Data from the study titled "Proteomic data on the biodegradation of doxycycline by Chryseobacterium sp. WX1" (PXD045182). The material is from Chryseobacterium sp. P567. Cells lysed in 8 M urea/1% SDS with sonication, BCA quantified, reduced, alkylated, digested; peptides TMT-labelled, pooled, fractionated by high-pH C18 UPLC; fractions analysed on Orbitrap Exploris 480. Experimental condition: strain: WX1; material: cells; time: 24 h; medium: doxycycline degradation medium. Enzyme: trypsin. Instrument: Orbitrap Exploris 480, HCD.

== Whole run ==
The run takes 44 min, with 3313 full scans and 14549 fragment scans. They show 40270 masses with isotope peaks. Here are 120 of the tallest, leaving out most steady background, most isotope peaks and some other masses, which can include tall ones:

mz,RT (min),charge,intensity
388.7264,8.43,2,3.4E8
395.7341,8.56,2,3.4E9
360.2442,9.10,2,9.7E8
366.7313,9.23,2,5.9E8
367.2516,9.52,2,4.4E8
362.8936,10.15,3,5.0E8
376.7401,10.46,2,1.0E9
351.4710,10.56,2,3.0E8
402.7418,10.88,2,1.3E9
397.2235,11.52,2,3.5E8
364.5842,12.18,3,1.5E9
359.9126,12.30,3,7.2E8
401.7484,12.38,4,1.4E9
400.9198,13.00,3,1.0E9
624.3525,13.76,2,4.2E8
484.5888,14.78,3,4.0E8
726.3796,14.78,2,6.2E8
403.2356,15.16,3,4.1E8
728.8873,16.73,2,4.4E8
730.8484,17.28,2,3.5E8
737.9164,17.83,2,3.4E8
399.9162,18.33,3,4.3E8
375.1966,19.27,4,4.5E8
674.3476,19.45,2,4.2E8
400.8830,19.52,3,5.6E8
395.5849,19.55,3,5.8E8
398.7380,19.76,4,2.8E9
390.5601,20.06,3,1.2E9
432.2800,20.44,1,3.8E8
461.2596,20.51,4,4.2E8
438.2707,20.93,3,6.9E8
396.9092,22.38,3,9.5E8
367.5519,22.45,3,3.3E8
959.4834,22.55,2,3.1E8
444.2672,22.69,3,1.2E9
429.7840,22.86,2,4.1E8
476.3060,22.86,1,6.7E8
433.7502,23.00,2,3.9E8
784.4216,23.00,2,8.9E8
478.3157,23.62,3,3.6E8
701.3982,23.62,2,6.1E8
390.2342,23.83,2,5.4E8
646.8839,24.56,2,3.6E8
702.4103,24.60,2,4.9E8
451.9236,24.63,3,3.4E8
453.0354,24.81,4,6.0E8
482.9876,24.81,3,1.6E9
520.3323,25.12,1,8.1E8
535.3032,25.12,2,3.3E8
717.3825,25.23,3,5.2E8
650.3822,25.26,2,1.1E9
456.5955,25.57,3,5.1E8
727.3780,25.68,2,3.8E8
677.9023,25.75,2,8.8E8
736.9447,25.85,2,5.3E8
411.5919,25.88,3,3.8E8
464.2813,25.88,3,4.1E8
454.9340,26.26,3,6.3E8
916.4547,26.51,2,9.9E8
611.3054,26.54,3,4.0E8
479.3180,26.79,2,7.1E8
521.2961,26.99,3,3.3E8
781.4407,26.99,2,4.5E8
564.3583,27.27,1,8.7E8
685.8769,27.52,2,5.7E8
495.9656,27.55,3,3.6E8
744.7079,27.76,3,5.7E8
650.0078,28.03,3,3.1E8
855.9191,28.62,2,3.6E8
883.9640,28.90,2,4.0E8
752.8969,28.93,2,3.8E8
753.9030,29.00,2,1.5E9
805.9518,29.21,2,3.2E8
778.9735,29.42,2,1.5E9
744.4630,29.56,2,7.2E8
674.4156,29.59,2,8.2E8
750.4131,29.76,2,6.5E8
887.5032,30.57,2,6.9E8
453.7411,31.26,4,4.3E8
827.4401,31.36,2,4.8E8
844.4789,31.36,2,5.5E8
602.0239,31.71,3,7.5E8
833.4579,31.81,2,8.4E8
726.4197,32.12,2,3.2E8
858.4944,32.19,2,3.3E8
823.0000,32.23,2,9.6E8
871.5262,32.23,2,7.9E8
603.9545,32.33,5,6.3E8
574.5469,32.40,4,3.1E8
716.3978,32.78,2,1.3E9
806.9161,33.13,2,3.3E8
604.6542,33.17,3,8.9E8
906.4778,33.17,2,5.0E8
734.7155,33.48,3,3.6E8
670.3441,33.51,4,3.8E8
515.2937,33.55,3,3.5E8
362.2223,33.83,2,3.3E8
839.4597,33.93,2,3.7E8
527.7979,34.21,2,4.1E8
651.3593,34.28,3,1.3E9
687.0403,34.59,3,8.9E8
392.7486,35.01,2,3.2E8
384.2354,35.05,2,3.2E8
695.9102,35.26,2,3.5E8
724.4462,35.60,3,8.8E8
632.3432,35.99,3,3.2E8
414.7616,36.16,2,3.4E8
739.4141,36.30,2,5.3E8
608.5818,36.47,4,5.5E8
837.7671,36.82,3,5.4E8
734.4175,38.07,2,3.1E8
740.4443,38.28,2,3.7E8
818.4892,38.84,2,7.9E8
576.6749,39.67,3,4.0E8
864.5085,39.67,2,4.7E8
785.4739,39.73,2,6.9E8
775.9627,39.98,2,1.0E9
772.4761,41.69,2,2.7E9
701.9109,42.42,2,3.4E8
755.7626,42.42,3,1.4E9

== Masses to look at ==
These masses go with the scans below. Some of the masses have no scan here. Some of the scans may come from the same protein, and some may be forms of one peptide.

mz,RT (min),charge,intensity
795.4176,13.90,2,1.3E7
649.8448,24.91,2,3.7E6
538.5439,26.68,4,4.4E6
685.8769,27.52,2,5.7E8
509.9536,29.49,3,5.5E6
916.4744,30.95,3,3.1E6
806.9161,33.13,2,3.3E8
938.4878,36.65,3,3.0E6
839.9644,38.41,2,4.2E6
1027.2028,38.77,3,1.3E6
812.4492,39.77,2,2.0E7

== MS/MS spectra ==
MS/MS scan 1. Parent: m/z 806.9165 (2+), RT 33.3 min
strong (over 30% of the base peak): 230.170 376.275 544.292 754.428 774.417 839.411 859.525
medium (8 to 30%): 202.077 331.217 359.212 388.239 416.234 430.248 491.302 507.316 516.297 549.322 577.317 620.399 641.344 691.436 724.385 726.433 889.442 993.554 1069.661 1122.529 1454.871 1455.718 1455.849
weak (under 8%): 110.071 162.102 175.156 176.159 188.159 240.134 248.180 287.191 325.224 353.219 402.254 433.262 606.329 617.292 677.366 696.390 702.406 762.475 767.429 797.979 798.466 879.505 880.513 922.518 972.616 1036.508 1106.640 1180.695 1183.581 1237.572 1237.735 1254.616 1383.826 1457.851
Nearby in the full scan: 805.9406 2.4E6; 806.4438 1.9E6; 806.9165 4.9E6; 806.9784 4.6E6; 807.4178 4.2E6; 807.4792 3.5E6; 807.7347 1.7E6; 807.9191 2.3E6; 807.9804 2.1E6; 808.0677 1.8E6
Fragment annotation:
m/z 376.275: y1+
m/z 491.302: y2+
m/z 606.329: y3+
m/z 677.366: y4+
m/z 774.417: y5+
m/z 889.442: y6+
m/z 1036.508: y7+
m/z 1183.581: y8+
m/z 1254.616: y9+
m/z 359.212: b1+
m/z 430.248: b2+
m/z 577.317: b3+
m/z 724.385: b4+
m/z 839.411: b5+
m/z 1122.529: b8+
m/z 331.217: a1+
m/z 402.254: a2+
m/z 549.322: a3+
m/z 696.390: a4+
m/z 230.170: tag ion
Potential peptides:
1. (+229.16)-EAFFDPADDK(+229.16): 0.99

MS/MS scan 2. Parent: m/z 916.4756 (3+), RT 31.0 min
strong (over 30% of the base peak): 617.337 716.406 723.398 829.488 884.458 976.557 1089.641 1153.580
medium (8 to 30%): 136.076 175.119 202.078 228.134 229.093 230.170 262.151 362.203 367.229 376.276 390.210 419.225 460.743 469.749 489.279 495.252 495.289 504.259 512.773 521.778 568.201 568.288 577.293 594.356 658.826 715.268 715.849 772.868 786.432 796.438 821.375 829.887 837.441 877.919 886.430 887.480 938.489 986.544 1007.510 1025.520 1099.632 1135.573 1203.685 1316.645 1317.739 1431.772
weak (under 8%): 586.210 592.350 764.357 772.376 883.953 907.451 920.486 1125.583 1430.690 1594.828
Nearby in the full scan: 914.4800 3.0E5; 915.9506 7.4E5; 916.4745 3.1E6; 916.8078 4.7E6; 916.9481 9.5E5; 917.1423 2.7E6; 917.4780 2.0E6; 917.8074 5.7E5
Fragment annotation: none made
Potential peptides: no confident match

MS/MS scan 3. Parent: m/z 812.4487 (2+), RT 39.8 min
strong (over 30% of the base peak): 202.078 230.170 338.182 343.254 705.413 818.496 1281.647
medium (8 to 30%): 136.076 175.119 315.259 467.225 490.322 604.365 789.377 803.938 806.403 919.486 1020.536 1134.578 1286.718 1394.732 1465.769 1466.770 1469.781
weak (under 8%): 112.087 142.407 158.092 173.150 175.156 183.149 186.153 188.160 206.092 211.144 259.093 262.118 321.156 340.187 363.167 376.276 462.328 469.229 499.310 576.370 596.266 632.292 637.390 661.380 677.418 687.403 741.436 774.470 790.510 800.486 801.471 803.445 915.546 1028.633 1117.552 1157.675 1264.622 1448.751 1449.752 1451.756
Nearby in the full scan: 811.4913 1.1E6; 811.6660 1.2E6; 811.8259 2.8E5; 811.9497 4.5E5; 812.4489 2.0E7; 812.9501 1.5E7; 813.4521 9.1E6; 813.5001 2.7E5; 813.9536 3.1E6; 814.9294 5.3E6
Fragment annotation:
m/z 175.119: y1+
m/z 338.182: y2+
m/z 467.225: y3+
m/z 596.266: y4+
m/z 806.403: y6+
m/z 919.486: y7+
m/z 1020.536: y8+
m/z 1134.578: y9+
m/z 1281.647: y10+
m/z 343.254: b1+
m/z 490.322: b2+
m/z 604.365: b3+
m/z 705.413: b4+
m/z 818.496: b5+
m/z 915.546: b6+
m/z 1028.633: b7+
m/z 1157.675: b8+
m/z 1286.718: b9+
m/z 158.092: y1-NH3+
m/z 321.156: y2-NH3+
m/z 789.377: y6-NH3+
m/z 1117.552: y9-NH3+
m/z 1264.622: y10-NH3+
m/z 687.403: b4-H2O+
m/z 800.486: b5-H2O+
m/z 801.471: b5-NH3+
m/z 315.259: a1+
m/z 462.328: a2+
m/z 576.370: a3+
m/z 677.418: a4+
m/z 803.445: prec-H2O++
m/z 803.938: prec-NH3++
m/z 183.149: int. LP-CO
m/z 211.144: int. LP
m/z 259.093: int. EE
m/z 262.118: int. FN
m/z 340.187: int. PIE
m/z 363.167: int. FNT
m/z 469.229: int. PIEE
m/z 632.292: int. PIEEY
m/z 112.087: R-NH3 immonium
m/z 136.076: Y immonium
m/z 230.170: tag ion
Potential peptides:
1. (+229.16)-IFNTLPIEEYR: 0.99

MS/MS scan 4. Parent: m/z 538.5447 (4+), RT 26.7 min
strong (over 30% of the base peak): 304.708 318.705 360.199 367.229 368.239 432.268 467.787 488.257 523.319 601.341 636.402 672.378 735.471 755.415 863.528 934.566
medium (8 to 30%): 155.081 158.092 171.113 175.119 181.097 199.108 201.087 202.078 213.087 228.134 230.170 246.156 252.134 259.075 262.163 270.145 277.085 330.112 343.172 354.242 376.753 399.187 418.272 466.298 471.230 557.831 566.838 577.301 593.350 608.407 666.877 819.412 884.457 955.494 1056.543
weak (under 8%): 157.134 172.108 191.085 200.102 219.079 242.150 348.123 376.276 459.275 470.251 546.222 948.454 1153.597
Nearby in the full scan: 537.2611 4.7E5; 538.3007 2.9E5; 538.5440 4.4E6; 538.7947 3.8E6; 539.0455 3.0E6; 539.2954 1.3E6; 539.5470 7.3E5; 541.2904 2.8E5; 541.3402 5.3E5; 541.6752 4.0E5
Fragment annotation:
m/z 175.119: y1+
m/z 246.156: y2+
m/z 360.199: y3+
m/z 488.257: y4+
m/z 601.341: y5+
m/z 672.378: y6+
m/z 819.412: y7+
m/z 948.454: y8+
m/z 367.229: b1+
m/z 466.298: b2+
m/z 523.319: b3+
m/z 262.163: b3++
m/z 636.402: b4+
m/z 318.705: b4++
m/z 735.471: b5+
m/z 368.239: b5++
m/z 863.528: b6+
m/z 432.268: b6++
m/z 934.566: b7+
m/z 467.787: b7++
m/z 566.838: b9++
m/z 666.877: b11++
m/z 158.092: y1-NH3+
m/z 343.172: y3-NH3+
m/z 471.230: y4-NH3+
m/z 755.415: y7-CH4SO+
m/z 955.494: y9-CH4SO+
m/z 1056.543: y10-CH4SO+
m/z 1153.597: y11-CH4SO+
m/z 884.457: y17-NH3++
m/z 459.275: b7-NH3++
m/z 557.831: b9-H2O++
m/z 593.350: b10-H2O++
m/z 608.407: a4+
m/z 171.113: int. GI
m/z 172.108: int. QA-CO
m/z 181.097: int. PT-H2O
m/z 191.085: int. M(+15.99)A-CO
m/z 199.108: int. PT
m/z 200.102: int. QA
m/z 201.087: int. AE
m/z 219.079: int. M(+15.99)A
m/z 228.134: int. VQ
m/z 242.150: int. LQ
m/z 252.134: int. APT-H2O
m/z 259.075: int. EM(+15.99)-H2O
m/z 270.145: int. APT
m/z 277.085: int. EM(+15.99)
m/z 330.112: int. AEM(+15.99)-H2O
m/z 348.123: int. AEM(+15.99)
m/z 399.187: int. PTAE
m/z 546.222: int. PTAEM(+15.99)
m/z 230.170: tag ion
Potential peptides:
1. (+229.16)-HVGIVQAPTAEM(+15.99)ALQNAR: 0.99

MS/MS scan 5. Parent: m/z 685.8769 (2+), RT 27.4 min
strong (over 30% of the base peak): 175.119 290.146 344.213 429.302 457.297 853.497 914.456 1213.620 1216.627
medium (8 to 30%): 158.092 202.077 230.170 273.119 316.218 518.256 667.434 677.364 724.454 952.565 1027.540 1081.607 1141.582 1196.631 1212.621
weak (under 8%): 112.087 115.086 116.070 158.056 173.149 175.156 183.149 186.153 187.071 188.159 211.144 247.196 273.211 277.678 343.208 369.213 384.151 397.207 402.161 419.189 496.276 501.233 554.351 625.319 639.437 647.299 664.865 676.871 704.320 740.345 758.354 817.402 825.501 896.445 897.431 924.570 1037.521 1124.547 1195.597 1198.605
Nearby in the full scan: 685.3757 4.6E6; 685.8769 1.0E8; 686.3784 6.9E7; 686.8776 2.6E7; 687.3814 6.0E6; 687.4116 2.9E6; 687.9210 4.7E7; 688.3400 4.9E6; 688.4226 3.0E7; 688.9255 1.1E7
Fragment annotation:
m/z 175.119: y1+
m/z 290.146: y2+
m/z 419.189: y3+
m/z 518.256: y4+
m/z 647.299: y5+
m/z 704.320: y6+
m/z 817.402: y7+
m/z 914.456: y8+
m/z 1027.540: y9+
m/z 344.213: b1+
m/z 457.297: b2+
m/z 554.351: b3+
m/z 667.434: b4+
m/z 724.454: b5+
m/z 853.497: b6+
m/z 952.565: b7+
m/z 1081.607: b8+
m/z 1196.631: b9+
m/z 158.092: y1-NH3+
m/z 273.119: y2-NH3+
m/z 402.161: y3-NH3+
m/z 501.233: y4-NH3+
m/z 896.445: y8-H2O+
m/z 897.431: y8-NH3+
m/z 316.218: a1+
m/z 429.302: a2+
m/z 639.437: a4+
m/z 825.501: a6+
m/z 924.570: a7+
m/z 676.871: prec-H2O++
m/z 677.364: prec-NH3++
m/z 183.149: int. IP-CO
m/z 187.071: int. GE
m/z 211.144: int. IP
m/z 397.207: int. PLGE
m/z 496.276: int. PLGEV
m/z 625.319: int. PLGEVE
m/z 112.087: R-NH3 immonium
m/z 230.170: tag ion
Potential peptides:
1. (+229.16)-NIPLGEVEDR: 0.99

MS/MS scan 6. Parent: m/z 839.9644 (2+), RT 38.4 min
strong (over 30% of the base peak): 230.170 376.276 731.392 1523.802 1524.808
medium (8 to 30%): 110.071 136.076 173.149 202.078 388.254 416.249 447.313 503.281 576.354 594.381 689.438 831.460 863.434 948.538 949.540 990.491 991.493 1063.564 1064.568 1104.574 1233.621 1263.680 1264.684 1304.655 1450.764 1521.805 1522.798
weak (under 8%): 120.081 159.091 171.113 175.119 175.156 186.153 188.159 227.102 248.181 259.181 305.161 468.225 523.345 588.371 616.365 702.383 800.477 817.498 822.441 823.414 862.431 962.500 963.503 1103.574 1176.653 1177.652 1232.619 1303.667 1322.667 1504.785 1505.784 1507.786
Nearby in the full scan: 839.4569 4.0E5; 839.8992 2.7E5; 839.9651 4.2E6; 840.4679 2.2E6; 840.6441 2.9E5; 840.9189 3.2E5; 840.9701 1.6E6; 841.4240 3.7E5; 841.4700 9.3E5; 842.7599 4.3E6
Fragment annotation:
m/z 376.276: y1+
m/z 447.313: y2+
m/z 576.354: y3+
m/z 689.438: y4+
m/z 817.498: y5+
m/z 948.538: y6+
m/z 1063.564: y7+
m/z 1176.653: y8+
m/z 1263.680: y9+
m/z 416.249: b1+
m/z 503.281: b2+
m/z 616.365: b3+
m/z 731.392: b4+
m/z 862.431: b5+
m/z 990.491: b6+
m/z 1103.574: b7+
m/z 1232.619: b8+
m/z 800.477: y5-NH3+
m/z 388.254: a1+
m/z 588.371: a3+
m/z 962.500: a6+
m/z 159.091: W immonium
m/z 230.170: tag ion
m/z 949.540: y6+ 13C
m/z 963.503: a6+ 13C
m/z 1064.568: y7+ 13C
Potential peptides:
1. (+229.16)-WSLDMQLEAK(+229.16): 0.99

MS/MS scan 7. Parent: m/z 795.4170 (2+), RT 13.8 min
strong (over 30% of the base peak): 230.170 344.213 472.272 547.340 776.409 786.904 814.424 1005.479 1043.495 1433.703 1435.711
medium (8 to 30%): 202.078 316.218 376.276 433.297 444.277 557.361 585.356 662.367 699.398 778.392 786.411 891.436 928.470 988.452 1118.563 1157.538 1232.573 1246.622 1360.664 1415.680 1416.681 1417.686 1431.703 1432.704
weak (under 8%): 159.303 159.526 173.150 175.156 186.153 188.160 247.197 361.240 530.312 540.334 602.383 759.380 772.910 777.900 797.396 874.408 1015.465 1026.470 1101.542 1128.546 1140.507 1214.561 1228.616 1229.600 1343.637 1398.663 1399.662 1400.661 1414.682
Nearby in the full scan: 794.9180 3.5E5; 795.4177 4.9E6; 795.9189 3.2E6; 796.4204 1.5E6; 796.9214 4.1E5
Fragment annotation:
m/z 376.276: y1+
m/z 433.297: y2+
m/z 547.340: y3+
m/z 662.367: y4+
m/z 776.409: y5+
m/z 891.436: y6+
m/z 1005.479: y7+
m/z 1118.563: y8+
m/z 1246.622: y9+
m/z 344.213: b1+
m/z 472.272: b2+
m/z 585.356: b3+
m/z 699.398: b4+
m/z 814.424: b5+
m/z 928.470: b6+
m/z 1043.495: b7+
m/z 1157.538: b8+
m/z 1214.561: b9+
m/z 530.312: y3-NH3+
m/z 759.380: y5-NH3+
m/z 874.408: y6-NH3+
m/z 988.452: y7-NH3+
m/z 1101.542: y8-NH3+
m/z 1228.616: y9-H2O+
m/z 1229.600: y9-NH3+
m/z 797.396: b5-NH3+
m/z 1026.470: b7-NH3+
m/z 1140.507: b8-NH3+
m/z 316.218: a1+
m/z 444.277: a2+
m/z 557.361: a3+
m/z 786.411: prec-H2O++
m/z 786.904: prec-NH3++
m/z 230.170: tag ion
Potential peptides:
1. (+229.16)-NQINDNDNGK(+229.16): 0.99

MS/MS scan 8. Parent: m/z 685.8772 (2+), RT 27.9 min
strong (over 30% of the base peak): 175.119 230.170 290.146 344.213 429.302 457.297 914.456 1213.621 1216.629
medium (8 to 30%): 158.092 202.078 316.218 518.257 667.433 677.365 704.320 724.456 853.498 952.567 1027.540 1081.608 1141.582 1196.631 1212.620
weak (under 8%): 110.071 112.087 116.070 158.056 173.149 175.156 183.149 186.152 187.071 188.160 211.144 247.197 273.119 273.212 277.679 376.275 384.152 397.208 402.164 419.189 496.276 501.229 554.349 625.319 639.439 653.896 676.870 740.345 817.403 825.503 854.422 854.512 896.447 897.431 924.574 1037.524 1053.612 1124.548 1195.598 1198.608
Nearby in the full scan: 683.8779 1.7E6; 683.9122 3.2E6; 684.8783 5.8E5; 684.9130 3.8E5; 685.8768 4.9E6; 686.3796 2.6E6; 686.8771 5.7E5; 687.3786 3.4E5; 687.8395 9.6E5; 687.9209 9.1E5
The same precursor as scan 5. Recurring here: scan 5's y1+, y2+, y3+, y4+, y6+, y7+, y8+ and y9+.
Fragment annotation:
m/z 175.119: y1+
m/z 290.146: y2+
m/z 419.189: y3+
m/z 518.257: y4+
m/z 704.320: y6+
m/z 817.403: y7+
m/z 914.456: y8+
m/z 1027.540: y9+
m/z 344.213: b1+
m/z 457.297: b2+
m/z 554.349: b3+
m/z 667.433: b4+
m/z 724.456: b5+
m/z 853.498: b6+
m/z 952.567: b7+
m/z 1081.608: b8+
m/z 1196.631: b9+
m/z 158.092: y1-NH3+
m/z 273.119: y2-NH3+
m/z 402.164: y3-NH3+
m/z 501.229: y4-NH3+
m/z 896.447: y8-H2O+
m/z 897.431: y8-NH3+
m/z 316.218: a1+
m/z 429.302: a2+
m/z 639.439: a4+
m/z 825.503: a6+
m/z 924.574: a7+
m/z 1053.612: a8+
m/z 676.870: prec-H2O++
m/z 677.365: prec-NH3++
m/z 183.149: int. IP-CO
m/z 187.071: int. GE
m/z 211.144: int. IP
m/z 397.208: int. PLGE
m/z 496.276: int. PLGEV
m/z 625.319: int. PLGEVE
m/z 112.087: R-NH3 immonium
m/z 230.170: tag ion
Potential peptides:
1. (+229.16)-NIPLGEVEDR: 0.99

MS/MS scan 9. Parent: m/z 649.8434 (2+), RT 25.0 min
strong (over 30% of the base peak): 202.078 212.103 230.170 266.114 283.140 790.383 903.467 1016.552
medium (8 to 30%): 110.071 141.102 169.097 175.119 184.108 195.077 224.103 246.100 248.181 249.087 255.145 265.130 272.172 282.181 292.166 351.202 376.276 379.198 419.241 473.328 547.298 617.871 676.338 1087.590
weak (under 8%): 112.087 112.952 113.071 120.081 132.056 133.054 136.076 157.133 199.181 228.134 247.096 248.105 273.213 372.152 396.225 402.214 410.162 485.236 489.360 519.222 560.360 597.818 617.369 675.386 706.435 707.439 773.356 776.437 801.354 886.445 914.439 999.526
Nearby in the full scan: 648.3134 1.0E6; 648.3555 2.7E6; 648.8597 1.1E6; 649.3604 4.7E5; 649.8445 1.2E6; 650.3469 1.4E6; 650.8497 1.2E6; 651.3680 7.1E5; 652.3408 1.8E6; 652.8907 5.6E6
Fragment annotation:
m/z 175.119: y1+
m/z 272.172: y2+
m/z 419.241: y3+
m/z 547.298: y4+
m/z 676.338: y5+
m/z 790.383: y6+
m/z 903.467: y7+
m/z 1016.552: y8+
m/z 1087.590: y9+
m/z 212.103: b2+
m/z 283.140: b3+
m/z 396.225: b4+
m/z 402.214: y3-NH3+
m/z 773.356: y6-NH3+
m/z 886.445: y7-NH3+
m/z 999.526: y8-NH3+
m/z 195.077: b2-NH3+
m/z 265.130: b3-H2O+
m/z 266.114: b3-NH3+
m/z 379.198: b4-NH3+
m/z 184.108: a2+
m/z 255.145: a3+
m/z 141.102: int. PA-CO
m/z 169.097: int. PA
m/z 228.134: int. IN
m/z 282.181: int. PAI
m/z 372.152: int. NEQ
m/z 485.236: int. INEQ
m/z 519.222: int. NEQF
m/z 112.087: R-NH3 immonium
m/z 120.081: F immonium
Potential peptides:
1. NPAIINEQFPR: 0.99

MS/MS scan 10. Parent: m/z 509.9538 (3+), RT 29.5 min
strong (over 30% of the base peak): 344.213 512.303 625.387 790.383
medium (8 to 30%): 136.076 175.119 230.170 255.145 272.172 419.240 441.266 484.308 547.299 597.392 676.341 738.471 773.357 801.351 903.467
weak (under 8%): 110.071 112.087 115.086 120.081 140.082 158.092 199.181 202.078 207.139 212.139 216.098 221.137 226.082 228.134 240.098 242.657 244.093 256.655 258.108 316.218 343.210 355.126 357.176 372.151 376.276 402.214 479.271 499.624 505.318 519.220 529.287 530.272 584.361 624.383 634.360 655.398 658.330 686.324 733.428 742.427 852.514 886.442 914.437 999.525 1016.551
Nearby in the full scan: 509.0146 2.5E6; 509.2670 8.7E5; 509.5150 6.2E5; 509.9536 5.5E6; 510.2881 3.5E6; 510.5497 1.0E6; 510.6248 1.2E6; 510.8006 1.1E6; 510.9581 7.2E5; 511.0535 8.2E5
Relative to scan 9, the neutral mass is about 229.17 Da heavier. Shared peaks include that scan's y1+, y2+, y3+, y4+, y5+, y6+, y7+ and y8+. Shifted by that mass: scan 9's b2+ to 441.266, b3+ to 512.303, b4+ to 625.387.
Fragment annotation:
m/z 175.119: y1+
m/z 272.172: y2+
m/z 419.240: y3+
m/z 547.299: y4+
m/z 676.341: y5+
m/z 790.383: y6+
m/z 903.467: y7+
m/z 1016.551: y8+
m/z 344.213: b1+
m/z 441.266: b2+
m/z 512.303: b3+
m/z 625.387: b4+
m/z 738.471: b5+
m/z 852.514: b6+
m/z 158.092: y1-NH3+
m/z 255.145: y2-NH3+
m/z 402.214: y3-NH3+
m/z 529.287: y4-H2O+
m/z 530.272: y4-NH3+
m/z 658.330: y5-H2O+
m/z 773.357: y6-NH3+
m/z 886.442: y7-NH3+
m/z 999.525: y8-NH3+
m/z 316.218: a1+
m/z 484.308: a3+
m/z 597.392: a4+
m/z 216.098: int. NE-CO
m/z 226.082: int. NE-H2O
m/z 228.134: int. IN
m/z 240.098: int. EQ-H2O
m/z 244.093: int. NE
m/z 258.108: int. EQ
m/z 357.176: int. INE
m/z 372.151: int. NEQ
m/z 519.220: int. NEQF
m/z 112.087: R-NH3 immonium
m/z 120.081: F immonium
m/z 230.170: tag ion
Potential peptides:
1. (+229.16)-NPAIINEQFPR: 0.99

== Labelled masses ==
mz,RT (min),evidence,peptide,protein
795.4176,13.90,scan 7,(+229.16)-NQINDNDNGK(+229.16),Porin (A0AAD0YVI4)
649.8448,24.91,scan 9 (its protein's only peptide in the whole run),NPAIINEQFPR,Luciferase-like monooxygenase (A0A411DK86) (rests on one peptide)
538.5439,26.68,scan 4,(+229.16)-HVGIVQAPTAEM(+15.99)ALQNAR,"1,2-phenylacetyl-CoA epoxidase subunit B (A0A411DSN4)"
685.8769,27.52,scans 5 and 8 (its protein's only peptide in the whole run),(+229.16)-NIPLGEVEDR,Rhodanese-like domain-containing protein (A0A411DQU1) (rests on one peptide)
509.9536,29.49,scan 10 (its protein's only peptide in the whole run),(+229.16)-NPAIINEQFPR,Luciferase-like monooxygenase (A0A411DK86) (rests on one peptide)
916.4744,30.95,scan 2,unknown,-
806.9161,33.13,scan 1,(+229.16)-EAFFDPADDK(+229.16),"1,2-phenylacetyl-CoA epoxidase subunit B (A0A411DSN4)"
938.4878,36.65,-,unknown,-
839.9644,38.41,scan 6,(+229.16)-WSLDMQLEAK(+229.16),Porin (A0AAD0YVI4)
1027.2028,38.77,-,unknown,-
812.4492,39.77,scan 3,(+229.16)-IFNTLPIEEYR,Homoserine dehydrogenase (A0A5R9PWI7)

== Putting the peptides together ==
- Scans 1 and 4: 2 peptides of 1,2-phenylacetyl-CoA epoxidase subunit B (EU348_20030, A0A411DSN4, Chryseobacterium indologenes). These scans cover residues 21-38 and 67-76 of its 93 residues.
- Scans 6 and 7: 2 peptides of Porin (EG352_09905, A0AAD0YVI4, Chryseobacterium indologenes). These scans cover residues 204-213 and 262-271 of its 388 residues.